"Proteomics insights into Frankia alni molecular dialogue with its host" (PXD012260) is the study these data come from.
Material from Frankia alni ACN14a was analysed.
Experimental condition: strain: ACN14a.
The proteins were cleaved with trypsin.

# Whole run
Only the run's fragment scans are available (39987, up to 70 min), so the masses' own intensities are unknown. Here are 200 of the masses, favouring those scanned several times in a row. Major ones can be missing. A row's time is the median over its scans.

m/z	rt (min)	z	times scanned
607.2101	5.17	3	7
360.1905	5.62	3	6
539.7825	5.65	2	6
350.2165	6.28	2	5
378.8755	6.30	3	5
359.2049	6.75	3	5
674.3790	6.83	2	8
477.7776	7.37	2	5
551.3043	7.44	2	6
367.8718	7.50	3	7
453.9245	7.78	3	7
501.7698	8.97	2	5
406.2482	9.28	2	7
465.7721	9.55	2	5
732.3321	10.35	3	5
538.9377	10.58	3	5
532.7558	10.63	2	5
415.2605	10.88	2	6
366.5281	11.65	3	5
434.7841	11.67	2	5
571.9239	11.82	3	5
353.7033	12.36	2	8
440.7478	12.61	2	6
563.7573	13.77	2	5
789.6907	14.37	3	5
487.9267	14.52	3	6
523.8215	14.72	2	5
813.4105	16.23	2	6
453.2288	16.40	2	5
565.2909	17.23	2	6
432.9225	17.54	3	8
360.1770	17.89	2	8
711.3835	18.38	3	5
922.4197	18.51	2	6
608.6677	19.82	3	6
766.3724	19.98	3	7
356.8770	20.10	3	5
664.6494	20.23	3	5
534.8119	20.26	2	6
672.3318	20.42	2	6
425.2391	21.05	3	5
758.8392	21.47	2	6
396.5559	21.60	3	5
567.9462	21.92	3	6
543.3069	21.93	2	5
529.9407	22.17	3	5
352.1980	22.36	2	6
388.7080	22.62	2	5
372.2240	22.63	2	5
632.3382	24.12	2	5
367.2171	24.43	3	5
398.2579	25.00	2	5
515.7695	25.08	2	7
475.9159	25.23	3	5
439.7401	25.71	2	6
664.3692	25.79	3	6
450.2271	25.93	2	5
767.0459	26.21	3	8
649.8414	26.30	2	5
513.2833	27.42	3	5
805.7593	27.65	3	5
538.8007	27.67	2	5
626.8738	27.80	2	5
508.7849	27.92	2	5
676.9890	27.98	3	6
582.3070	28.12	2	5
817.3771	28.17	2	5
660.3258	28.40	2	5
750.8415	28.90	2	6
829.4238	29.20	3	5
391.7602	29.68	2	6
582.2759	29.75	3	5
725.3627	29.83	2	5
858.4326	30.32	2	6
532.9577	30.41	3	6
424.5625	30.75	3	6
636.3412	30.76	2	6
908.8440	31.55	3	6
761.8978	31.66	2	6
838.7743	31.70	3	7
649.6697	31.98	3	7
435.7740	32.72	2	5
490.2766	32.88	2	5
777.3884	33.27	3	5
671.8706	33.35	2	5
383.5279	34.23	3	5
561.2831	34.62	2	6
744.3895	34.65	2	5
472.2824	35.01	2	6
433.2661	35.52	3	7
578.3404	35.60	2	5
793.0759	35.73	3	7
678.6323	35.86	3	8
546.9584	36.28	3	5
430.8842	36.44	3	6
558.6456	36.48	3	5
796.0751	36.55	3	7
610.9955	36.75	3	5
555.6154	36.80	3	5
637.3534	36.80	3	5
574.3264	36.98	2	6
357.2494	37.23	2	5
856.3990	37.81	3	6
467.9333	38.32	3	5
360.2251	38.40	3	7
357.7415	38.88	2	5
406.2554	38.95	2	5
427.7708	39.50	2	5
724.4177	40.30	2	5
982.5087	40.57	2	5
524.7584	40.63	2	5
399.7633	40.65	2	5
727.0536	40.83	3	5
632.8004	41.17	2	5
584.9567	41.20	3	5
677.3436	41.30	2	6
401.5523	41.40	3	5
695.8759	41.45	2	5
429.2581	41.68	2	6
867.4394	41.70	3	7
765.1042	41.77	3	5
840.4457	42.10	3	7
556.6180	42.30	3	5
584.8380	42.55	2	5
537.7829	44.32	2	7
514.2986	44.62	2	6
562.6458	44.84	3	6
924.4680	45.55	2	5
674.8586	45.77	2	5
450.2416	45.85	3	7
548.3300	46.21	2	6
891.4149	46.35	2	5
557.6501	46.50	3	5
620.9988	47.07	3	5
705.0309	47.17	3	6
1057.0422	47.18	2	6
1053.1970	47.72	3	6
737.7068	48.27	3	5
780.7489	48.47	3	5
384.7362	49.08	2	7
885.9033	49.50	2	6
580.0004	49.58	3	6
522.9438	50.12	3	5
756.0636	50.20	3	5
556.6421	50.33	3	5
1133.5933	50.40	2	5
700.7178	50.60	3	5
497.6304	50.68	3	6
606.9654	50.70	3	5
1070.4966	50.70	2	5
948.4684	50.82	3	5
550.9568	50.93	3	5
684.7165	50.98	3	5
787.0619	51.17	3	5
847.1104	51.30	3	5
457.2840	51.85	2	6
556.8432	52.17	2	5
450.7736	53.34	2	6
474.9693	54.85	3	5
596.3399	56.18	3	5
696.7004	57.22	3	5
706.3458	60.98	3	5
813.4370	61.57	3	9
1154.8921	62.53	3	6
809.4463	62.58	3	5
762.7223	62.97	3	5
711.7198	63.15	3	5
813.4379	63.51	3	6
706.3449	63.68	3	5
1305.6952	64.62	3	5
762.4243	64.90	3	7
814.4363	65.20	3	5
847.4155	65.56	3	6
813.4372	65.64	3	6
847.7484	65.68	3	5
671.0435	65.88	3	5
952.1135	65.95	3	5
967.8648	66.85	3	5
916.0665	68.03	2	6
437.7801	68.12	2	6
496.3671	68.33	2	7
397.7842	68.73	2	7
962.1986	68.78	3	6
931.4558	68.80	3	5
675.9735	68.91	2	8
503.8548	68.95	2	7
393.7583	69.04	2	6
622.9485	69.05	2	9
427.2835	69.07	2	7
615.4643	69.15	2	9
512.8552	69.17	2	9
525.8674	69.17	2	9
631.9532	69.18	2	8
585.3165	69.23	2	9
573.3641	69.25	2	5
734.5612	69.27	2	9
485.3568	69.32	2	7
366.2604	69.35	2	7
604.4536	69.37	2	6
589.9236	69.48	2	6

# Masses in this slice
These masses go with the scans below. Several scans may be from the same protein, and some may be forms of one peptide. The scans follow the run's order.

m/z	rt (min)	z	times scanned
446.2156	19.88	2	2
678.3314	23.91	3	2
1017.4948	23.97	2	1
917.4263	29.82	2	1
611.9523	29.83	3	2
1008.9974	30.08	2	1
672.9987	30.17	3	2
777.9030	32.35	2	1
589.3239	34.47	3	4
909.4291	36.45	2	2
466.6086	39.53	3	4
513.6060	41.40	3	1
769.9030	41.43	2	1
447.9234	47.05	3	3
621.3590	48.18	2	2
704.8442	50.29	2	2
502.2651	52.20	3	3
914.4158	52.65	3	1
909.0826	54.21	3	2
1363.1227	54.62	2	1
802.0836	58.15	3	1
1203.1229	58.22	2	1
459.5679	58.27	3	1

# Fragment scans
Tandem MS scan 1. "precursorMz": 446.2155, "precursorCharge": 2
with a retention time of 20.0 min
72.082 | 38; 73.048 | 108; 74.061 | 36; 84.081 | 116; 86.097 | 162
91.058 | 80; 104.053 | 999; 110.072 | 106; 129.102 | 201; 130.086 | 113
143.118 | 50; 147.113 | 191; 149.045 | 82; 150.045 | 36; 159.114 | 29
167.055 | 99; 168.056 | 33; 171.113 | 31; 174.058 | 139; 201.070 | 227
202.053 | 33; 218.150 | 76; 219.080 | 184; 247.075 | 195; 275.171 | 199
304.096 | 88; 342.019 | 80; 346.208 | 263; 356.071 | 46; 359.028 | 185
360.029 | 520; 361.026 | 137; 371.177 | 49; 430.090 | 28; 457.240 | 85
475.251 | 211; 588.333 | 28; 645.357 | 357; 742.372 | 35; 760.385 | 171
Interpretation: MDGIEAGAK (0.99)
Source protein: Transcriptional regulatory protein PdtaR (FRAAL4619, Q0RGX5)
Peak identities: 147.113 -> y1; 218.150 -> y2; 275.171 -> y3; 346.208 -> y4; 475.251 -> y5; 588.333 -> y6; 645.357 -> y7; 760.385 -> y8; 247.075 -> b2; 304.096 -> b3; 129.102 -> y1-H2O; 130.086 -> y1-NH3; 457.240 -> y5-H2O; 742.372 -> y8-H2O; 219.080 -> a2; 143.118 -> internal GI-CO; 171.113 -> internal GI; 84.081 -> immonium K-NH3; 86.097 -> immonium L/I; 104.053 -> immonium M

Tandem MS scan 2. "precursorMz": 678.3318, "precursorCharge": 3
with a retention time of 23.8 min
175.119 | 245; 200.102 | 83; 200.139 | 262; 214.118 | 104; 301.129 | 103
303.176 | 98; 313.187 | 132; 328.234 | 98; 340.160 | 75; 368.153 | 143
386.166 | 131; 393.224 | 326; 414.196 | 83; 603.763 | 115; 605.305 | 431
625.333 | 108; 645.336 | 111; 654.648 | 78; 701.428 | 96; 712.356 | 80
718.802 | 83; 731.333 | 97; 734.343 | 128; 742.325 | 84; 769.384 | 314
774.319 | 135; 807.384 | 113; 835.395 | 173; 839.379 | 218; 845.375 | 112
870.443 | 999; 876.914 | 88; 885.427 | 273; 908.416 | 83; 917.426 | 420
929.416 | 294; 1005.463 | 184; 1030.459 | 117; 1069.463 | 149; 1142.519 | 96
Interpretation: AKGVLQTEHSM[Oxidation]TEPDAFR (0.99)
Source protein: Transcriptional regulatory protein PdtaR (FRAAL4619, Q0RGX5)
Peak identities: 175.119 -> y1; 393.224 -> y3; 605.305 -> y5; 734.343 -> y6; 835.395 -> y7; 1069.463 -> y9; 603.763 -> y10^2; 718.802 -> y12^2; 839.379 -> y14^2; 917.426 -> y16^2; 654.648 -> y17^3; 200.139 -> b2; 1005.463 -> y9-CH4SO; 1142.519 -> y10-CH4SO; 774.319 -> y13-NH3^2; 807.384 -> y14-CH4SO^2; 885.427 -> y16-CH4SO^2; 908.416 -> y16-H2O^2; 368.153 -> internal TEH

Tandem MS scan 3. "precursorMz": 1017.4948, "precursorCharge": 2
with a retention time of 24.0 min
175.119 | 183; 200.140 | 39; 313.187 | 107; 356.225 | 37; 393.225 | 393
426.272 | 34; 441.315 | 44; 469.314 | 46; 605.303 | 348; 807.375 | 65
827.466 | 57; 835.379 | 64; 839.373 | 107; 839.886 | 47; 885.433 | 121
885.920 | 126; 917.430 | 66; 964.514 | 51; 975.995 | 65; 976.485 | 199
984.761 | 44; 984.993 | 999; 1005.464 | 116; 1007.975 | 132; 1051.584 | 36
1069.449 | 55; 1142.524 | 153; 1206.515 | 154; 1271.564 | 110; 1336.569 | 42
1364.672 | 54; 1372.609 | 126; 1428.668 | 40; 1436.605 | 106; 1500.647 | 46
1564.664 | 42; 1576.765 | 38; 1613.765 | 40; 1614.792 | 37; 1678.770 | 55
Interpretation: AKGVLQTEHSM[Oxidation]TEPDAFR with an M+1 precursor (0.99)
Source protein: Transcriptional regulatory protein PdtaR (FRAAL4619, Q0RGX5)
Peak identities: 175.119 -> y1; 393.225 -> y3; 605.303 -> y5; 835.379 -> y7; 1069.449 -> y9; 1206.515 -> y10; 1436.605 -> y12; 1564.664 -> y13; 839.373 -> y14^2; 917.430 -> y16^2; 200.140 -> b2; 356.225 -> b4; 469.314 -> b5; 827.466 -> b8; 964.514 -> b9; 1428.668 -> b13; 1005.464 -> y9-CH4SO; 1142.524 -> y10-CH4SO; 1271.564 -> y11-CH4SO; 1372.609 -> y12-CH4SO; 807.375 -> y14-CH4SO^2; 1364.672 -> b13-CH4SO; 441.315 -> a5; 984.993 -> p-CH4SO^2; 1007.975 -> p-H2O^2

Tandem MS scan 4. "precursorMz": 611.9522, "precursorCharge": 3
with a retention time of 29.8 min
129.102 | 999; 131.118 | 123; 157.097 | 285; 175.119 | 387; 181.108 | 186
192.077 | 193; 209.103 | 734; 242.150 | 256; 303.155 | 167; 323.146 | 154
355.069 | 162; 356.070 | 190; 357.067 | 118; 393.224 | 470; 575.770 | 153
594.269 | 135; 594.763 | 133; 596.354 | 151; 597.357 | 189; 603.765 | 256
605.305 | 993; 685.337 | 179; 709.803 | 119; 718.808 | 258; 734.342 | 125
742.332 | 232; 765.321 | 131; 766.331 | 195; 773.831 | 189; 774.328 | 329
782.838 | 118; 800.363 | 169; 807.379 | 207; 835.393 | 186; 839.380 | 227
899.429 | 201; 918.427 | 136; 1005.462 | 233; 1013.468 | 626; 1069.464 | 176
Compared with scan 2, this peptide measures about 199.14 Da lighter. Shared peaks include that scan's y3, y5, y6, y7, y9, y10^2, y12^2 and y14^2.
Interpretation: GVLQTEHSM[Oxidation]TEPDAFR (0.99)
Source protein: Transcriptional regulatory protein PdtaR (FRAAL4619, Q0RGX5)
Peak identities: 175.119 -> y1; 393.224 -> y3; 605.305 -> y5; 303.155 -> y5^2; 734.342 -> y6; 835.393 -> y7; 1069.464 -> y9; 603.765 -> y10^2; 718.808 -> y12^2; 782.838 -> y13^2; 839.380 -> y14^2; 157.097 -> b2; 918.427 -> y8-CH4SO; 1005.462 -> y9-CH4SO; 594.763 -> y10-H2O^2; 709.803 -> y12-H2O^2; 773.831 -> y13-H2O^2; 774.328 -> y13-NH3^2; 807.379 -> y14-CH4SO^2; 129.102 -> a2; 242.150 -> internal LQ

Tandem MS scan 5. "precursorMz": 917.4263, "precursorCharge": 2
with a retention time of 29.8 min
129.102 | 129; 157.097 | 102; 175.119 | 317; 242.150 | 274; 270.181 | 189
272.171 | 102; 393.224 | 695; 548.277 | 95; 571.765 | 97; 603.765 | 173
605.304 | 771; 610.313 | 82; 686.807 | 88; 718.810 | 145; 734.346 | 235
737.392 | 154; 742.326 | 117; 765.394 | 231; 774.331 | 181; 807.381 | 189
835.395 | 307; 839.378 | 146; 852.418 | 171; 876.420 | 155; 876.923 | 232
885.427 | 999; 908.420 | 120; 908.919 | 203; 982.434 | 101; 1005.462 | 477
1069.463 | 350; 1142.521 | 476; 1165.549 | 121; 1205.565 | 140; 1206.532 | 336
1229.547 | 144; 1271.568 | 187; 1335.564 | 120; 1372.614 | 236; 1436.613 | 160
The same neutral mass as scan 4, at another charge and at about the same time. The peaks in common include scan 4's y3, y5, y6, y7, y9, y10^2, y12^2 and y14^2.
Interpretation: GVLQTEHSM[Oxidation]TEPDAFR (0.99)
Source protein: Transcriptional regulatory protein PdtaR (FRAAL4619, Q0RGX5)
Peak identities: 175.119 -> y1; 393.224 -> y3; 605.304 -> y5; 734.346 -> y6; 835.395 -> y7; 982.434 -> y8; 1069.463 -> y9; 1206.532 -> y10; 603.765 -> y10^2; 1335.564 -> y11; 1436.613 -> y12; 718.810 -> y12^2; 839.378 -> y14^2; 157.097 -> b2; 270.181 -> b3; 765.394 -> b7; 852.418 -> b8; 1229.547 -> b11; 1005.462 -> y9-CH4SO; 1142.521 -> y10-CH4SO; 571.765 -> y10-CH4SO^2; 1271.568 -> y11-CH4SO; 1372.614 -> y12-CH4SO; 686.807 -> y12-CH4SO^2; 774.331 -> y13-NH3^2; 807.381 -> y14-CH4SO^2; 1165.549 -> b11-CH4SO; 129.102 -> a2; 737.392 -> a7; 885.427 -> p-CH4SO^2; 908.420 -> p-H2O^2; 908.919 -> p-NH3^2; 242.150 -> internal LQ

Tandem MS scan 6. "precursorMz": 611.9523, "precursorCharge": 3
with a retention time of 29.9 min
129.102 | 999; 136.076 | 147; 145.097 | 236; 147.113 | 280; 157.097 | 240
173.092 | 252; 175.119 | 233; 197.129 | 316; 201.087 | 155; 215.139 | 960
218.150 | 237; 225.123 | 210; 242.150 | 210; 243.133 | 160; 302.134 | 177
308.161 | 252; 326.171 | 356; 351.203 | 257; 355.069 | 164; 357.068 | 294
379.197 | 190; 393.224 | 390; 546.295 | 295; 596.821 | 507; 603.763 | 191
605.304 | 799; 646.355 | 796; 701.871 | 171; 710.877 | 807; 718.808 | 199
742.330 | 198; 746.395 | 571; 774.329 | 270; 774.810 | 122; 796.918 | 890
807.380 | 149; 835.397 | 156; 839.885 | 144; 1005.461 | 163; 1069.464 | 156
The same precursor as scan 4 and at about the same time. Recurring here: scan 4's b2, y1, y3, y5, y7, y9, y10^2 and y12^2.
Interpretation: GVLQTEHSM[Oxidation]TEPDAFR (0.99)
Source protein: Transcriptional regulatory protein PdtaR (FRAAL4619, Q0RGX5)
Peak identities: 175.119 -> y1; 393.224 -> y3; 605.304 -> y5; 835.397 -> y7; 1069.464 -> y9; 603.763 -> y10^2; 718.808 -> y12^2; 157.097 -> b2; 1005.461 -> y9-CH4SO; 774.329 -> y13-NH3^2; 129.102 -> a2

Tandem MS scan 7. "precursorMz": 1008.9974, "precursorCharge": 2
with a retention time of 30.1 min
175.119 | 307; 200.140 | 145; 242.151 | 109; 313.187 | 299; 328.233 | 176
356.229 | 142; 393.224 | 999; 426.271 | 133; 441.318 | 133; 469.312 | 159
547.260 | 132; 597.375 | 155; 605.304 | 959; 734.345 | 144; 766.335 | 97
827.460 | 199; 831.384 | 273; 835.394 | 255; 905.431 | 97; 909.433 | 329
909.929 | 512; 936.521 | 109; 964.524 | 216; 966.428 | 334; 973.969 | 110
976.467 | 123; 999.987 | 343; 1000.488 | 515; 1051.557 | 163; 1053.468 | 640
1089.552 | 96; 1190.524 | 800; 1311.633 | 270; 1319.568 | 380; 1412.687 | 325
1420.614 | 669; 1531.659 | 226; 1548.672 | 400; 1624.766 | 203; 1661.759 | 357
Relative to scan 2, this peptide measures about 15.99 Da lighter. The peaks in common include that scan's b2, y1, y3, y5, y6 and y7. Shifted by that mass, divided by the ion's charge: scan 2's y9 to 1053.468, y14^2 to 831.384, y16^2 to 909.433.
Interpretation: AKGVLQTEHSMTEPDAFR (0.99)
Source protein: Transcriptional regulatory protein PdtaR (FRAAL4619, Q0RGX5)
Peak identities: 175.119 -> y1; 393.224 -> y3; 605.304 -> y5; 734.345 -> y6; 835.394 -> y7; 966.428 -> y8; 1053.468 -> y9; 1190.524 -> y10; 1319.568 -> y11; 1420.614 -> y12; 1548.672 -> y13; 1661.759 -> y14; 831.384 -> y14^2; 909.433 -> y16^2; 200.140 -> b2; 356.229 -> b4; 469.312 -> b5; 597.375 -> b6; 827.460 -> b8; 964.524 -> b9; 1051.557 -> b10; 1412.687 -> b13; 1624.766 -> b15; 1531.659 -> y13-NH3; 766.335 -> y13-NH3^2; 328.233 -> a4; 441.318 -> a5; 936.521 -> a9; 999.987 -> p-H2O^2; 1000.488 -> p-NH3^2; 242.151 -> internal LQ; 909.929 -> y16^2 isotope

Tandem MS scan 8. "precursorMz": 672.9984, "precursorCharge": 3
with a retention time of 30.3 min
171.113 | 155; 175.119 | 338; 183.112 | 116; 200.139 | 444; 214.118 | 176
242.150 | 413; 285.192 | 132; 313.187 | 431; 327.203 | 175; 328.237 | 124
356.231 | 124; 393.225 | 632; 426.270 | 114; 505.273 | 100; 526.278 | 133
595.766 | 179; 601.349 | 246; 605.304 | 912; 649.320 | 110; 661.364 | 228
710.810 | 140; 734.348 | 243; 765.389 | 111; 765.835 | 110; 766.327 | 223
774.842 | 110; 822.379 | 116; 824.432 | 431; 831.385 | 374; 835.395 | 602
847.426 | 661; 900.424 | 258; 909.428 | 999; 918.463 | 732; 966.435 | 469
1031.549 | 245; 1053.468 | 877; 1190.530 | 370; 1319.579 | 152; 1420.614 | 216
The same neutral mass as scan 7, at another charge and at about the same time. Recurring here: scan 7's y7, y8, y9, y10, y11, y12, y14^2 and y16^2.
Interpretation: AKGVLQTEHSMTEPDAFR (0.99)
Source protein: Transcriptional regulatory protein PdtaR (FRAAL4619, Q0RGX5)
Peak identities: 175.119 -> y1; 393.225 -> y3; 605.304 -> y5; 734.348 -> y6; 835.395 -> y7; 966.435 -> y8; 1053.468 -> y9; 1190.530 -> y10; 595.766 -> y10^2; 1319.579 -> y11; 1420.614 -> y12; 710.810 -> y12^2; 774.842 -> y13^2; 831.385 -> y14^2; 909.428 -> y16^2; 649.320 -> y17^3; 200.139 -> b2; 356.231 -> b4; 526.278 -> b10^2; 765.835 -> y13-H2O^2; 766.327 -> y13-NH3^2; 822.379 -> y14-H2O^2; 900.424 -> y16-H2O^2; 183.112 -> b2-NH3; 328.237 -> a4; 285.192 -> internal KGV
Apparently also in the isolation window: VAAALAGEGVTAGTR (2+, m/z 672.37): 171.113 -> b2; 242.150 -> b3; 313.187 -> b4; 426.270 -> b5; 505.273 -> y5; 661.364 -> y7; 847.426 -> y9; 918.463 -> y10; 1031.549 -> y11

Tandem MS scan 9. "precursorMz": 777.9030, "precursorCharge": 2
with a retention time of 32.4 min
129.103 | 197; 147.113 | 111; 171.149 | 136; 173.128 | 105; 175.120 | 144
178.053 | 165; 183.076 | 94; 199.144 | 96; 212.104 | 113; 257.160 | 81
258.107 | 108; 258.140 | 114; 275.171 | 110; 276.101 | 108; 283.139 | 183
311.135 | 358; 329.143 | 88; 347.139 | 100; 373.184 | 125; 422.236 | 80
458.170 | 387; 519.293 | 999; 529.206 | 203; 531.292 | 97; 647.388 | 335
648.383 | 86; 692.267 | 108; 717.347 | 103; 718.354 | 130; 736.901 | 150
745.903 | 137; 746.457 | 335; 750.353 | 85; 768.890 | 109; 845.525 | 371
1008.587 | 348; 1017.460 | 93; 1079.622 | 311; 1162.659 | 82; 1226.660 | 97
Interpretation: EAGAM[Oxidation]AYVVKPFQK (0.99)
Source protein: Transcriptional regulatory protein PdtaR (FRAAL4619, Q0RGX5)
Peak identities: 147.113 -> y1; 275.171 -> y2; 422.236 -> y3; 519.293 -> y4; 647.388 -> y5; 746.457 -> y6; 845.525 -> y7; 1008.587 -> y8; 1079.622 -> y9; 1226.660 -> y10; 258.107 -> b3; 329.143 -> b4; 129.103 -> y1-H2O; 257.160 -> y2-H2O; 1162.659 -> y10-CH4SO; 183.076 -> b2-H2O; 311.135 -> b4-H2O; 458.170 -> b5-H2O; 529.206 -> b6-H2O; 692.267 -> b7-H2O; 745.903 -> p-CH4SO^2; 768.890 -> p-H2O^2; 171.149 -> internal VV-CO; 199.144 -> internal VV; 276.101 -> internal GAM[Oxidation]; 347.139 -> internal AGAM[Oxidation]; 373.184 -> internal PFQ

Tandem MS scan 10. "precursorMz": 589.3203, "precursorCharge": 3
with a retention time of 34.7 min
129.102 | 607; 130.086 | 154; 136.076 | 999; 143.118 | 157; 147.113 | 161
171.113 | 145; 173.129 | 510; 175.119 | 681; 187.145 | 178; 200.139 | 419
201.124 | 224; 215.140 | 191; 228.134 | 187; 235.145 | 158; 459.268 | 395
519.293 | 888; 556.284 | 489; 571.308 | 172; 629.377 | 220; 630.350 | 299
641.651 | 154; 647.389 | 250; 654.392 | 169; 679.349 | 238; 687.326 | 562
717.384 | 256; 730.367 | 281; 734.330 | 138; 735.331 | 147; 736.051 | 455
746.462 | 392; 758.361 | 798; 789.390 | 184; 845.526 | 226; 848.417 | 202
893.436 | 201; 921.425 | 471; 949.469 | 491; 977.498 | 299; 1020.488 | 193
Against scan 9, this peptide measures about 211.15 Da heavier. The peaks in common include scan 9's y1, y4, y5, y6 and y7.
Interpretation: AREAGAMAYVVKPFQK (0.99)
Source protein: Transcriptional regulatory protein PdtaR (FRAAL4619, Q0RGX5)
Peak identities: 147.113 -> y1; 519.293 -> y4; 647.389 -> y5; 746.462 -> y6; 845.526 -> y7; 556.284 -> b6; 687.326 -> b7; 758.361 -> b8; 921.425 -> b9; 1020.488 -> b10; 129.102 -> y1-H2O; 130.086 -> y1-NH3; 730.367 -> a8; 893.436 -> a9; 136.076 -> immonium Y

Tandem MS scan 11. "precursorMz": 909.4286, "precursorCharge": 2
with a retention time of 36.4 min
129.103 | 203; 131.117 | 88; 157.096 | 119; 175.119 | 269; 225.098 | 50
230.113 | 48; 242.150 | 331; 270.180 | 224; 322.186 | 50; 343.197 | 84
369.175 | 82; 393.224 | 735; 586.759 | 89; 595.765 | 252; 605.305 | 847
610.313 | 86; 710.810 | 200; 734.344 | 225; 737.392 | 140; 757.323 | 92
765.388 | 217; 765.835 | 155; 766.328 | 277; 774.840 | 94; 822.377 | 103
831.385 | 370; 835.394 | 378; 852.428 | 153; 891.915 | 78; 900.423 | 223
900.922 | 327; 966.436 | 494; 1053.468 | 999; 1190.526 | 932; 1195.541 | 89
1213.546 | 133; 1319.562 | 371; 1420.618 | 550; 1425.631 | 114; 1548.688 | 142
Relative to scan 4, the neutral mass is about 15.99 Da lighter. The peaks in common include that scan's b2, y1, y3, y5, y6 and y7. Moved by the same mass, divided by the ion's charge: that scan's y9 to 1053.468, y10^2 to 595.765, y12^2 to 710.810, y13^2 to 774.840, y14^2 to 831.385.
Interpretation: GVLQTEHSMTEPDAFR (0.99)
Source protein: Transcriptional regulatory protein PdtaR (FRAAL4619, Q0RGX5)
Peak identities: 175.119 -> y1; 322.186 -> y2; 393.224 -> y3; 605.305 -> y5; 734.344 -> y6; 835.394 -> y7; 966.436 -> y8; 1053.468 -> y9; 1190.526 -> y10; 595.765 -> y10^2; 1319.562 -> y11; 1420.618 -> y12; 710.810 -> y12^2; 1548.688 -> y13; 774.840 -> y13^2; 831.385 -> y14^2; 157.096 -> b2; 270.180 -> b3; 765.388 -> b7; 852.428 -> b8; 1213.546 -> b11; 1425.631 -> b13; 822.377 -> b15^2; 586.759 -> y10-H2O^2; 765.835 -> y13-H2O^2; 766.328 -> y13-NH3^2; 610.313 -> b6-H2O; 1195.541 -> b11-H2O; 129.103 -> a2; 737.392 -> a7; 900.423 -> p-H2O^2; 900.922 -> p-NH3^2; 225.098 -> internal HS; 230.113 -> internal QT; 242.150 -> internal LQ; 343.197 -> internal LQT

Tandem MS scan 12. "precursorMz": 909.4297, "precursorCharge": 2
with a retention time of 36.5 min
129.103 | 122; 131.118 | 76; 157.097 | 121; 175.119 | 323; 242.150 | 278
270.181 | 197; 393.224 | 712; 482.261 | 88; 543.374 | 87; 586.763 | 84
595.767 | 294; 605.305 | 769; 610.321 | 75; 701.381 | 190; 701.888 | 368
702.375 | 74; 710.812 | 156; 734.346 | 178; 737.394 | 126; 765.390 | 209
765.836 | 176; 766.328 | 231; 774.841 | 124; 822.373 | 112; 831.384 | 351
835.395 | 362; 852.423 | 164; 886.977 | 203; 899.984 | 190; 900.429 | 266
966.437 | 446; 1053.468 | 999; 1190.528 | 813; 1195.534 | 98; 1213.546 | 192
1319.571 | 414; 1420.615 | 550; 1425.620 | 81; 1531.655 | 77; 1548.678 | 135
The same precursor as scan 11 and at about the same time. The peaks in common include scan 11's y10, y10^2, y11, y12, y12^2, y13, y13^2 and y14^2.
Interpretation: GVLQTEHSMTEPDAFR (0.99)
Source protein: Transcriptional regulatory protein PdtaR (FRAAL4619, Q0RGX5)
Peak identities: 175.119 -> y1; 393.224 -> y3; 605.305 -> y5; 734.346 -> y6; 835.395 -> y7; 966.437 -> y8; 1053.468 -> y9; 1190.528 -> y10; 595.767 -> y10^2; 1319.571 -> y11; 1420.615 -> y12; 710.812 -> y12^2; 1548.678 -> y13; 774.841 -> y13^2; 831.384 -> y14^2; 157.097 -> b2; 270.181 -> b3; 765.390 -> b7; 852.423 -> b8; 1213.546 -> b11; 1425.620 -> b13; 822.373 -> b15^2; 586.763 -> y10-H2O^2; 1531.655 -> y13-NH3; 765.836 -> y13-H2O^2; 766.328 -> y13-NH3^2; 482.261 -> b5-NH3; 610.321 -> b6-H2O; 1195.534 -> b11-H2O; 129.103 -> a2; 737.394 -> a7; 900.429 -> p-H2O^2; 242.150 -> internal LQ

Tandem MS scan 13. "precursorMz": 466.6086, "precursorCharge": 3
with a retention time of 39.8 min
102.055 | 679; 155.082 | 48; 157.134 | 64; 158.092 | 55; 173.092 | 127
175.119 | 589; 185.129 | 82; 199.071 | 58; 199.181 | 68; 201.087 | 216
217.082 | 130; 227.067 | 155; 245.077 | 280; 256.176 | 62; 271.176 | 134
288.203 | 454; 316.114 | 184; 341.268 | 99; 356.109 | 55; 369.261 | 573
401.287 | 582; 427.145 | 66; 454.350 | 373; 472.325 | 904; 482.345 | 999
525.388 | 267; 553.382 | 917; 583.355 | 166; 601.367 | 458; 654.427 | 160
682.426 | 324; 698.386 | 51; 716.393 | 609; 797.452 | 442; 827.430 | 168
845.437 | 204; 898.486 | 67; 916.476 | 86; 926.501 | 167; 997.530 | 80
Interpretation: RVLIAEDEALIR (0.99)
Source protein: Transcriptional regulatory protein PdtaR (FRAAL4619, Q0RGX5)
Peak identities: 175.119 -> y1; 288.203 -> y2; 401.287 -> y3; 472.325 -> y4; 601.367 -> y5; 716.393 -> y6; 845.437 -> y7; 916.476 -> y8; 256.176 -> b2; 369.261 -> b3; 482.345 -> b4; 553.382 -> b5; 682.426 -> b6; 797.452 -> b7; 926.501 -> b8; 997.530 -> b9; 158.092 -> y1-NH3; 271.176 -> y2-NH3; 583.355 -> y5-H2O; 698.386 -> y6-H2O; 827.430 -> y7-H2O; 341.268 -> a3; 454.350 -> a4; 525.388 -> a5; 654.427 -> a6; 157.134 -> internal IA-CO; 173.092 -> internal AE-CO; 185.129 -> internal IA; 201.087 -> internal AE; 217.082 -> internal ED-CO; 227.067 -> internal ED-H2O; 245.077 -> internal ED; 316.114 -> internal AED; 102.055 -> immonium E

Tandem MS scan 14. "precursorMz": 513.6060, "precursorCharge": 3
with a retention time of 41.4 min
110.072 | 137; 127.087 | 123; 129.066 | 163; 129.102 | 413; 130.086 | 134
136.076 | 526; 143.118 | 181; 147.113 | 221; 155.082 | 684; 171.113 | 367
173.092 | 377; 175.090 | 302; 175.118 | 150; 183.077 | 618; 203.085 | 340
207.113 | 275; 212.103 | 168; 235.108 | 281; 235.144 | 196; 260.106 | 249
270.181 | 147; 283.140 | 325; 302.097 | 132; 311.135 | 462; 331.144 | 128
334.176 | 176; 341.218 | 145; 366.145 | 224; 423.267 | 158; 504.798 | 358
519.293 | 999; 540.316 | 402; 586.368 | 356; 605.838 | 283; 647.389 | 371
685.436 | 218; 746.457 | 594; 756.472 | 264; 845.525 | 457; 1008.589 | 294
Relative to scan 9, the neutral mass is about 16.00 Da lighter. Shared peaks include scan 9's y1, y4, y5, y6, y7 and y8.
Interpretation: EAGAMAYVVKPFQK (0.99)
Source protein: Transcriptional regulatory protein PdtaR (FRAAL4619, Q0RGX5)
Peak identities: 147.113 -> y1; 519.293 -> y4; 647.389 -> y5; 746.457 -> y6; 845.525 -> y7; 423.267 -> y7^2; 1008.589 -> y8; 504.798 -> y8^2; 540.316 -> y9^2; 605.838 -> y10^2; 129.102 -> y1-H2O; 130.086 -> y1-NH3; 183.077 -> b2-H2O; 311.135 -> b4-H2O; 173.092 -> a2; 129.066 -> internal AG; 175.090 -> internal AM-CO; 203.085 -> internal AM; 207.113 -> internal AY-CO; 235.108 -> internal AY; 260.106 -> internal GAM; 331.144 -> internal AGAM; 334.176 -> internal AYV; 136.076 -> immonium Y

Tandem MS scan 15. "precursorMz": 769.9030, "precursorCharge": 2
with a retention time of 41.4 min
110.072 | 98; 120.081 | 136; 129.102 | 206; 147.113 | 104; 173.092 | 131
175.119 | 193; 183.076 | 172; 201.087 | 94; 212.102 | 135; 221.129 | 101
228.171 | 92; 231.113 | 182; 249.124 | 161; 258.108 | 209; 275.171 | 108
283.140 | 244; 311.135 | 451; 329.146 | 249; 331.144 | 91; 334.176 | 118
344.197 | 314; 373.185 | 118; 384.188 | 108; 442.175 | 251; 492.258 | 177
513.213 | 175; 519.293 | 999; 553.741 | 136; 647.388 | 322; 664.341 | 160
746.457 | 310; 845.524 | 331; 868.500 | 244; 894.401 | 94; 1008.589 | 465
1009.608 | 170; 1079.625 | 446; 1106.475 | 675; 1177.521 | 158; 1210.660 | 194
The same neutral mass as scan 14, in a different charge state and at about the same time. Shared peaks include scan 14's y1, y4, y5, y6, y7 and y8.
Interpretation: EAGAMAYVVKPFQK (0.99)
Source protein: Transcriptional regulatory protein PdtaR (FRAAL4619, Q0RGX5)
Peak identities: 147.113 -> y1; 275.171 -> y2; 519.293 -> y4; 647.388 -> y5; 746.457 -> y6; 845.524 -> y7; 1008.589 -> y8; 1079.625 -> y9; 1210.660 -> y10; 201.087 -> b2; 258.108 -> b3; 329.146 -> b4; 129.102 -> y1-H2O; 183.076 -> b2-H2O; 311.135 -> b4-H2O; 442.175 -> b5-H2O; 513.213 -> b6-H2O; 173.092 -> a2; 228.171 -> internal VK; 331.144 -> internal AGAM; 334.176 -> internal AYV; 373.185 -> internal PFQ; 120.081 -> immonium F

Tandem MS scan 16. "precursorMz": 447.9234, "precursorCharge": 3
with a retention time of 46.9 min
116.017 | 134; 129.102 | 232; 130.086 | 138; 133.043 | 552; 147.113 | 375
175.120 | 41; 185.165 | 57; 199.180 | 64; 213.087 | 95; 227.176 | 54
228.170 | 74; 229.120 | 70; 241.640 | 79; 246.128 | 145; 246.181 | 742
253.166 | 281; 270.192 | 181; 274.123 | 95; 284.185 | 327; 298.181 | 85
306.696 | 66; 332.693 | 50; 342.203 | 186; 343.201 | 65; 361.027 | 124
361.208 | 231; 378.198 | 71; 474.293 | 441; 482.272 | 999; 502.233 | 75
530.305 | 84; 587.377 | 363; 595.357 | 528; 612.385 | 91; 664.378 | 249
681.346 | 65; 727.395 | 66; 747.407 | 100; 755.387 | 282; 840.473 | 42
Interpretation: LRPDLC[Carbamidomethyl]ILDVK (0.99)
Source protein: Transcriptional regulatory protein PdtaR (FRAAL4619, Q0RGX5)
Peak identities: 147.113 -> y1; 246.181 -> y2; 361.208 -> y3; 474.293 -> y4; 587.377 -> y5; 747.407 -> y6; 270.192 -> b2; 482.272 -> b4; 241.640 -> b4^2; 595.357 -> b5; 298.181 -> b5^2; 755.387 -> b6; 378.198 -> b6^2; 129.102 -> y1-H2O; 130.086 -> y1-NH3; 228.170 -> y2-H2O; 343.201 -> y3-H2O; 253.166 -> b2-NH3; 175.120 -> b3-H2O^2; 727.395 -> a6; 199.180 -> internal IL-CO; 213.087 -> internal PD; 227.176 -> internal IL; 229.120 -> internal DL; 246.128 -> internal LC[Carbamidomethyl]-CO; 274.123 -> internal LC[Carbamidomethyl]; 342.203 -> internal ILD; 502.233 -> internal DLC[Carbamidomethyl]I; 133.043 -> immonium C(cam)

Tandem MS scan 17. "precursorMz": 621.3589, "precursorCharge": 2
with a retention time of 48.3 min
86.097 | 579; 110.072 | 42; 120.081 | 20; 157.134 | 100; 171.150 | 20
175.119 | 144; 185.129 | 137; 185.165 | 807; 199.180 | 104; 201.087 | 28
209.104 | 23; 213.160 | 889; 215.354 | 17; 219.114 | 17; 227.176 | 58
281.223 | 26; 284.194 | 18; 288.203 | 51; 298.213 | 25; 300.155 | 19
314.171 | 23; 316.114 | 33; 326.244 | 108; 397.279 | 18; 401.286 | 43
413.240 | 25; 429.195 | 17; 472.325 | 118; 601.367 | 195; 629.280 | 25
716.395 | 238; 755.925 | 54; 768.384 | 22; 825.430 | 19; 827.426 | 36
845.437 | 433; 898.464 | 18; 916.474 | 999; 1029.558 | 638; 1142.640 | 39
Relative to scan 13, the neutral mass is about 156.10 Da lighter. The peaks in common include that scan's y1, y2, y3, y4, y5, y6, y7 and y8. Moved by the same mass: scan 13's b3 to 213.160 (b2 here), b4 to 326.244 (b3 here), b5 to 397.279 (b4 here).
Interpretation: VLIAEDEALIR (0.99)
Source protein: Transcriptional regulatory protein PdtaR (FRAAL4619, Q0RGX5)
Peak identities: 175.119 -> y1; 288.203 -> y2; 401.286 -> y3; 472.325 -> y4; 601.367 -> y5; 716.395 -> y6; 845.437 -> y7; 916.474 -> y8; 1029.558 -> y9; 1142.640 -> y10; 213.160 -> b2; 326.244 -> b3; 397.279 -> b4; 827.426 -> y7-H2O; 898.464 -> y8-H2O; 185.165 -> a2; 157.134 -> internal IA-CO; 185.129 -> internal IA; 199.180 -> internal LI-CO; 201.087 -> internal AE; 227.176 -> internal LI; 298.213 -> internal LIA; 314.171 -> internal IAE; 316.114 -> internal AED; 429.195 -> internal IAED; 86.097 -> immonium L/I

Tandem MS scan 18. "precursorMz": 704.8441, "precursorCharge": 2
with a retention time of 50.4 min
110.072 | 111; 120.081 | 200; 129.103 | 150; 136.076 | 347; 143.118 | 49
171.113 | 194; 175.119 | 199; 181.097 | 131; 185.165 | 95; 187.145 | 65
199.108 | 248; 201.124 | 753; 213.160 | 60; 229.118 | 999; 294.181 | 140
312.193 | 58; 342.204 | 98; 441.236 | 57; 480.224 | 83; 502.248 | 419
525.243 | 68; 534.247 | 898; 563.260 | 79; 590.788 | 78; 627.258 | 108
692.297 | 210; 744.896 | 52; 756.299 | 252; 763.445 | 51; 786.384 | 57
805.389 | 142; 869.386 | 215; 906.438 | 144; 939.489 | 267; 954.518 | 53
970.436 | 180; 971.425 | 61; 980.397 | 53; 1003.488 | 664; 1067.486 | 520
Interpretation: DLLPTIEM[Oxidation]AM[Oxidation]SR (0.99)
Source protein: Transcriptional regulatory protein PdtaR (FRAAL4619, Q0RGX5)
Peak identities: 175.119 -> y1; 480.224 -> y4; 627.258 -> y5; 756.299 -> y6; 869.386 -> y7; 970.436 -> y8; 1067.486 -> y9; 534.247 -> y9^2; 590.788 -> y10^2; 229.118 -> b2; 342.204 -> b3; 563.260 -> y5-CH4SO; 805.389 -> y7-CH4SO; 906.438 -> y8-CH4SO; 1003.488 -> y9-CH4SO; 502.248 -> y9-CH4SO^2; 525.243 -> y9-H2O^2; 201.124 -> a2; 171.113 -> internal PT-CO; 181.097 -> internal PT-H2O; 199.108 -> internal PT; 294.181 -> internal LPT-H2O; 312.193 -> internal LPT; 441.236 -> internal PTIE

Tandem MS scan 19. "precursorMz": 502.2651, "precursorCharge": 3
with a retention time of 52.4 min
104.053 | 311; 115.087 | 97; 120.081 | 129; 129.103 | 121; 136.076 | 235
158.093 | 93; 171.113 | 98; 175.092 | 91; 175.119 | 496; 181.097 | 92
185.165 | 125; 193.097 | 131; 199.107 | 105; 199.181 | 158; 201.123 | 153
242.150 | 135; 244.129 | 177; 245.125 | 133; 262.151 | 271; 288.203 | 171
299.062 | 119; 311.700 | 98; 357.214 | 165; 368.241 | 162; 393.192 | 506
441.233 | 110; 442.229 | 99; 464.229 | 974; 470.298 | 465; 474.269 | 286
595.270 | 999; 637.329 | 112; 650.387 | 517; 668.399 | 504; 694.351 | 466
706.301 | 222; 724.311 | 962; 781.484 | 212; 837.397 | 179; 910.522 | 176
Interpretation: KDLLPTIEMAMSR (0.99)
Source protein: Transcriptional regulatory protein PdtaR (FRAAL4619, Q0RGX5)
Peak identities: 175.119 -> y1; 262.151 -> y2; 393.192 -> y3; 464.229 -> y4; 595.270 -> y5; 724.311 -> y6; 837.397 -> y7; 244.129 -> b2; 357.214 -> b3; 470.298 -> b4; 668.399 -> b6; 781.484 -> b7; 910.522 -> b8; 158.093 -> y1-NH3; 245.125 -> y2-NH3; 706.301 -> y6-H2O; 650.387 -> b6-H2O; 171.113 -> internal PT-CO; 181.097 -> internal PT-H2O; 199.107 -> internal PT; 441.233 -> internal PTIE; 104.053 -> immonium M

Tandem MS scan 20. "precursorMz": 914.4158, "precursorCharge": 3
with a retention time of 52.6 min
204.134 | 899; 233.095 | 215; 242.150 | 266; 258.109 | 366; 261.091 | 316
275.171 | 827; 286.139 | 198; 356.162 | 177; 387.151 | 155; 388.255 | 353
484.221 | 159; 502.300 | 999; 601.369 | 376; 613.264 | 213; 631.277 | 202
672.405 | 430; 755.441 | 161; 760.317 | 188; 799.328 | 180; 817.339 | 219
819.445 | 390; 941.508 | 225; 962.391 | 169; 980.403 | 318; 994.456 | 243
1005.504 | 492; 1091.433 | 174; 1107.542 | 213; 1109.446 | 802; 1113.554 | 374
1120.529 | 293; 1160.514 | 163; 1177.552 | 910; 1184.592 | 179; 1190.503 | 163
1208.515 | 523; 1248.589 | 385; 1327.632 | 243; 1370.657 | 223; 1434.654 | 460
Interpretation: EMLQEEGYEVVGEAGDGEM[Oxidation]AVNLAGK (0.99)
Source protein: Transcriptional regulatory protein PdtaR (FRAAL4619, Q0RGX5)
Peak identities: 204.134 -> y2; 275.171 -> y3; 388.255 -> y4; 502.300 -> y5; 601.369 -> y6; 672.405 -> y7; 819.445 -> y8; 1005.504 -> y10; 1120.529 -> y11; 1177.552 -> y12; 1248.589 -> y13; 1434.654 -> y15; 261.091 -> b2; 631.277 -> b5; 760.317 -> b6; 817.339 -> b7; 980.403 -> b8; 1109.446 -> b9; 1208.515 -> b10; 755.441 -> y8-CH4SO; 941.508 -> y10-CH4SO; 1113.554 -> y12-CH4SO; 1184.592 -> y13-CH4SO; 1370.657 -> y15-CH4SO; 356.162 -> b3-H2O; 484.221 -> b4-H2O; 613.264 -> b5-H2O; 799.328 -> b7-H2O; 962.391 -> b8-H2O; 1091.433 -> b9-H2O; 1190.503 -> b10-H2O; 233.095 -> a2; 242.150 -> internal LQ; 258.109 -> internal QE; 286.139 -> internal VGE; 387.151 -> internal QEE

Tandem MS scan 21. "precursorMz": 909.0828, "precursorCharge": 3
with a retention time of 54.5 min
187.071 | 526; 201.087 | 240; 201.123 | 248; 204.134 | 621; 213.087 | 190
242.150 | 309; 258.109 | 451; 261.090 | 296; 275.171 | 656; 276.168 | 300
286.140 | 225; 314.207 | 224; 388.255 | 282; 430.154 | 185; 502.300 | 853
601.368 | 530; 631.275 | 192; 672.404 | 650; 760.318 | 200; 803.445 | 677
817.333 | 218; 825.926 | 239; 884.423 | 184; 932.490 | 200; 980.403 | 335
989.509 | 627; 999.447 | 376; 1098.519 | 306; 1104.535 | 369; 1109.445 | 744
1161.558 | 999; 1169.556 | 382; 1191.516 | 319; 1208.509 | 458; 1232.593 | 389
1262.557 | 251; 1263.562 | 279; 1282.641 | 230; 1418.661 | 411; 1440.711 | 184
Compared with scan 20, the neutral mass is about 16.00 Da lighter. Shared peaks include scan 20's b9, b10, y2, y3, y4, y5, y6 and y7. Shifted by that mass: scan 20's y8 to 803.445, y10 to 989.509, y11 to 1104.535, y12 to 1161.558, y13 to 1232.593.
Interpretation: EMLQEEGYEVVGEAGDGEMAVNLAGK (0.98)
Source protein: Transcriptional regulatory protein PdtaR (FRAAL4619, Q0RGX5)
Peak identities: 204.134 -> y2; 275.171 -> y3; 388.255 -> y4; 502.300 -> y5; 601.368 -> y6; 672.404 -> y7; 803.445 -> y8; 932.490 -> y9; 989.509 -> y10; 1104.535 -> y11; 1161.558 -> y12; 1232.593 -> y13; 1418.661 -> y15; 261.090 -> b2; 631.275 -> b5; 760.318 -> b6; 817.333 -> b7; 980.403 -> b8; 1109.445 -> b9; 1208.509 -> b10; 187.071 -> internal EG; 201.087 -> internal EA; 242.150 -> internal LQ; 258.109 -> internal QE; 286.140 -> internal VGE

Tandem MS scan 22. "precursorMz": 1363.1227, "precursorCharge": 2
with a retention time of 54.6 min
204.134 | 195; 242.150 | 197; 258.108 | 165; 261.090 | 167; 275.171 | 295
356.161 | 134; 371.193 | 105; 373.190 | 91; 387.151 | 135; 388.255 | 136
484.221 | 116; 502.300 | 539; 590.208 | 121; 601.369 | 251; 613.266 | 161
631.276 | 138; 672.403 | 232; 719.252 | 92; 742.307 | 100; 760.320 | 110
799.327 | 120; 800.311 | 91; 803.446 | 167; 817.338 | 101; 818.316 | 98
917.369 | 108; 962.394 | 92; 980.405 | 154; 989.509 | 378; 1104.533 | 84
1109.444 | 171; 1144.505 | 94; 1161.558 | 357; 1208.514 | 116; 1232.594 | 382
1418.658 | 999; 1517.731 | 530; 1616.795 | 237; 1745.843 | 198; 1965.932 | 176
Same neutral mass as scan 21, in a different charge state and at about the same time. Recurring here: that scan's y6, y7, y8, y10, y11, y12, y13 and y15.
Interpretation: EMLQEEGYEVVGEAGDGEMAVNLAGK (0.99)
Source protein: Transcriptional regulatory protein PdtaR (FRAAL4619, Q0RGX5)
Peak identities: 204.134 -> y2; 275.171 -> y3; 388.255 -> y4; 502.300 -> y5; 601.369 -> y6; 672.403 -> y7; 803.446 -> y8; 989.509 -> y10; 1104.533 -> y11; 1161.558 -> y12; 1232.594 -> y13; 1418.658 -> y15; 1517.731 -> y16; 1616.795 -> y17; 1745.843 -> y18; 1965.932 -> y20; 261.090 -> b2; 631.276 -> b5; 760.320 -> b6; 817.338 -> b7; 980.405 -> b8; 1109.444 -> b9; 1208.514 -> b10; 356.161 -> b3-H2O; 484.221 -> b4-H2O; 613.266 -> b5-H2O; 742.307 -> b6-H2O; 799.327 -> b7-H2O; 800.311 -> b7-NH3; 962.394 -> b8-H2O; 242.150 -> internal LQ; 258.108 -> internal QE; 371.193 -> internal LQE; 373.190 -> internal MLQ; 387.151 -> internal QEE

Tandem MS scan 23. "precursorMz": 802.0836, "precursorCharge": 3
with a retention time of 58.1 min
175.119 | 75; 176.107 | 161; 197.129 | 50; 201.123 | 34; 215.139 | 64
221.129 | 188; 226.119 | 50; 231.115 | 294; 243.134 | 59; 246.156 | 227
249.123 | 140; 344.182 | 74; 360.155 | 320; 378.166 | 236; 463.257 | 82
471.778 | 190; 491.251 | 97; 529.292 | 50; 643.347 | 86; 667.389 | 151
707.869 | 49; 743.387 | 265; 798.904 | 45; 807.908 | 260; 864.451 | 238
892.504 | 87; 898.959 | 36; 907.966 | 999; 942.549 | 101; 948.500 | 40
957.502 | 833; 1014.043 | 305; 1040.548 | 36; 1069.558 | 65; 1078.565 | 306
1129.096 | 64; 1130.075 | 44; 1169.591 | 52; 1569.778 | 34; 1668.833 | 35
Interpretation: FTEIVSLEAEVEDLQGRLEAR (0.99)
Source protein: Transcriptional regulatory protein PdtaR (FRAAL4619, Q0RGX5)
Peak identities: 175.119 -> y1; 246.156 -> y2; 942.549 -> y8; 471.778 -> y8^2; 529.292 -> y9^2; 643.347 -> y11^2; 707.869 -> y12^2; 743.387 -> y13^2; 807.908 -> y14^2; 864.451 -> y15^2; 907.966 -> y16^2; 957.502 -> y17^2; 1014.043 -> y18^2; 1078.565 -> y19^2; 1129.096 -> y20^2; 249.123 -> b2; 378.166 -> b3; 491.251 -> b4; 1040.548 -> y9-NH3; 1169.591 -> y10-NH3; 798.904 -> y14-H2O^2; 898.959 -> y16-H2O^2; 948.500 -> y17-H2O^2; 1069.558 -> y19-H2O^2; 231.115 -> b2-H2O; 360.155 -> b3-H2O; 221.129 -> a2; 463.257 -> a4; 201.123 -> internal SL; 215.139 -> internal EI-CO; 243.134 -> internal EI; 344.182 -> internal TEI

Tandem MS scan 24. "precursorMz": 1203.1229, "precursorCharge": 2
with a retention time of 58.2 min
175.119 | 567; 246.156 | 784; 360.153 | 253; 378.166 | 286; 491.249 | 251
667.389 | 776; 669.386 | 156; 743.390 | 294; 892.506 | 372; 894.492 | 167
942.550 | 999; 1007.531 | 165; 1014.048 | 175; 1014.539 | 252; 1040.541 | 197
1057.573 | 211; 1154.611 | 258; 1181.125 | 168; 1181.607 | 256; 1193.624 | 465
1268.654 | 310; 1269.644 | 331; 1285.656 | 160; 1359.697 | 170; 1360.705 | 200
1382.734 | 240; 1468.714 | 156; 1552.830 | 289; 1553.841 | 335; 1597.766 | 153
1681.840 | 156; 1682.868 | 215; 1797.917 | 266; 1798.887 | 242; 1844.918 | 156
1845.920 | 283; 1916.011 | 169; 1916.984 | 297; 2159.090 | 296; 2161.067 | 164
Interpretation: FTEIVSLEAEVEDLQGRLEAR with an M+1 precursor (0.90)
Source protein: Transcriptional regulatory protein PdtaR (FRAAL4619, Q0RGX5)
Peak identities: 175.119 -> y1; 246.156 -> y2; 942.550 -> y8; 1057.573 -> y9; 743.390 -> y13^2; 1014.048 -> y18^2; 378.166 -> b3; 491.249 -> b4; 2159.090 -> b19; 1040.541 -> y9-NH3; 1268.654 -> y11-NH3; 1597.766 -> y14-NH3; 1797.917 -> y16-NH3; 360.153 -> b3-H2O; 1193.624 -> p-H2O^2

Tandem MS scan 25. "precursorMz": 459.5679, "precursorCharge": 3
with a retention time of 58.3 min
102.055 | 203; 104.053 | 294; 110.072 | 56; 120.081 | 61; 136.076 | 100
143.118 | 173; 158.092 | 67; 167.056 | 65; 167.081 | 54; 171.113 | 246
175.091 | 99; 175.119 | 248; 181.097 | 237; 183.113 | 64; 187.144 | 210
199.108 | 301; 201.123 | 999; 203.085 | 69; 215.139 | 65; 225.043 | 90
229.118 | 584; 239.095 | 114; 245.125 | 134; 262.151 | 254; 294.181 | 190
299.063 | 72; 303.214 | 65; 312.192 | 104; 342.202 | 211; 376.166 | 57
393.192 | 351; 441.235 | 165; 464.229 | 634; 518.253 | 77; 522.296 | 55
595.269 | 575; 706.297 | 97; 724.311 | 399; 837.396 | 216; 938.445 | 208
Against scan 18, this peptide measures about 31.99 Da lighter. Recurring here: that scan's b2, b3 and y1. Moved by the same mass, divided by the ion's charge: scan 18's y5 to 595.269, y6 to 724.311, y7 to 837.396, y8 to 938.445, y9^2 to 518.253.
Interpretation: DLLPTIEMAMSR (0.99)
Source protein: Transcriptional regulatory protein PdtaR (FRAAL4619, Q0RGX5)
Peak identities: 175.119 -> y1; 262.151 -> y2; 393.192 -> y3; 464.229 -> y4; 595.269 -> y5; 724.311 -> y6; 837.396 -> y7; 938.445 -> y8; 518.253 -> y9^2; 229.118 -> b2; 342.202 -> b3; 158.092 -> y1-NH3; 245.125 -> y2-NH3; 376.166 -> y3-NH3; 706.297 -> y6-H2O; 522.296 -> b5-H2O; 201.123 -> a2; 171.113 -> internal PT-CO; 175.091 -> internal MA-CO; 181.097 -> internal PT-H2O; 187.144 -> internal TI-CO; 199.108 -> internal PT; 203.085 -> internal MA; 215.139 -> internal TI; 294.181 -> internal LPT-H2O; 312.192 -> internal LPT; 441.235 -> internal PTIE; 102.055 -> immonium E; 104.053 -> immonium M

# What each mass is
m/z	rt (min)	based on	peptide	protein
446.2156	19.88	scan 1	MDGIEAGAK	Transcriptional regulatory protein PdtaR (Q0RGX5)
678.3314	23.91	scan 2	AKGVLQTEHSM[Oxidation]TEPDAFR	Transcriptional regulatory protein PdtaR (Q0RGX5)
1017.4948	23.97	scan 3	AKGVLQTEHSM[Oxidation]TEPDAFR with an M+1 precursor	Transcriptional regulatory protein PdtaR (Q0RGX5)
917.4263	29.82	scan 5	GVLQTEHSM[Oxidation]TEPDAFR	Transcriptional regulatory protein PdtaR (Q0RGX5)
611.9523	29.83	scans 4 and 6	GVLQTEHSM[Oxidation]TEPDAFR	Transcriptional regulatory protein PdtaR (Q0RGX5)
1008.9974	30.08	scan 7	AKGVLQTEHSMTEPDAFR	Transcriptional regulatory protein PdtaR (Q0RGX5)
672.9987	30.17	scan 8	AKGVLQTEHSMTEPDAFR	Transcriptional regulatory protein PdtaR (Q0RGX5)
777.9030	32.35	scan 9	EAGAM[Oxidation]AYVVKPFQK	Transcriptional regulatory protein PdtaR (Q0RGX5)
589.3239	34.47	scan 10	AREAGAMAYVVKPFQK	Transcriptional regulatory protein PdtaR (Q0RGX5)
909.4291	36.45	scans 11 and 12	GVLQTEHSMTEPDAFR	Transcriptional regulatory protein PdtaR (Q0RGX5)
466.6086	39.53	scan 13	RVLIAEDEALIR	Transcriptional regulatory protein PdtaR (Q0RGX5)
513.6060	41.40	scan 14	EAGAMAYVVKPFQK	Transcriptional regulatory protein PdtaR (Q0RGX5)
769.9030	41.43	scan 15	EAGAMAYVVKPFQK	Transcriptional regulatory protein PdtaR (Q0RGX5)
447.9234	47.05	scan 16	LRPDLC[Carbamidomethyl]ILDVK	Transcriptional regulatory protein PdtaR (Q0RGX5)
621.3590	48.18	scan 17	VLIAEDEALIR	Transcriptional regulatory protein PdtaR (Q0RGX5)
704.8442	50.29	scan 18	DLLPTIEM[Oxidation]AM[Oxidation]SR	Transcriptional regulatory protein PdtaR (Q0RGX5)
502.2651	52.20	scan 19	KDLLPTIEMAMSR	Transcriptional regulatory protein PdtaR (Q0RGX5)
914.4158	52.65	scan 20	EMLQEEGYEVVGEAGDGEM[Oxidation]AVNLAGK	Transcriptional regulatory protein PdtaR (Q0RGX5)
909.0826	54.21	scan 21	EMLQEEGYEVVGEAGDGEMAVNLAGK	Transcriptional regulatory protein PdtaR (Q0RGX5)
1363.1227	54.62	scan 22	EMLQEEGYEVVGEAGDGEMAVNLAGK	Transcriptional regulatory protein PdtaR (Q0RGX5)
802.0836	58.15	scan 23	FTEIVSLEAEVEDLQGRLEAR	Transcriptional regulatory protein PdtaR (Q0RGX5)
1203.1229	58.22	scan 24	FTEIVSLEAEVEDLQGRLEAR with an M+1 precursor	Transcriptional regulatory protein PdtaR (Q0RGX5)
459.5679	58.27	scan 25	DLLPTIEMAMSR	Transcriptional regulatory protein PdtaR (Q0RGX5)

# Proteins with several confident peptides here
- Scans 1, 2, 3, 4, 5, 6, 7, 8, 9, 10, 11, 12, 13, 14, 15, 16, 17, 18, 19, 20, 21, 22, 23, 24 and 25: 12 peptides of Transcriptional regulatory protein PdtaR (FRAAL4619, Q0RGX5). These scans cover residues 10-21, 26-62, 66-74, 98-147 and 153-170 of its 199 residues.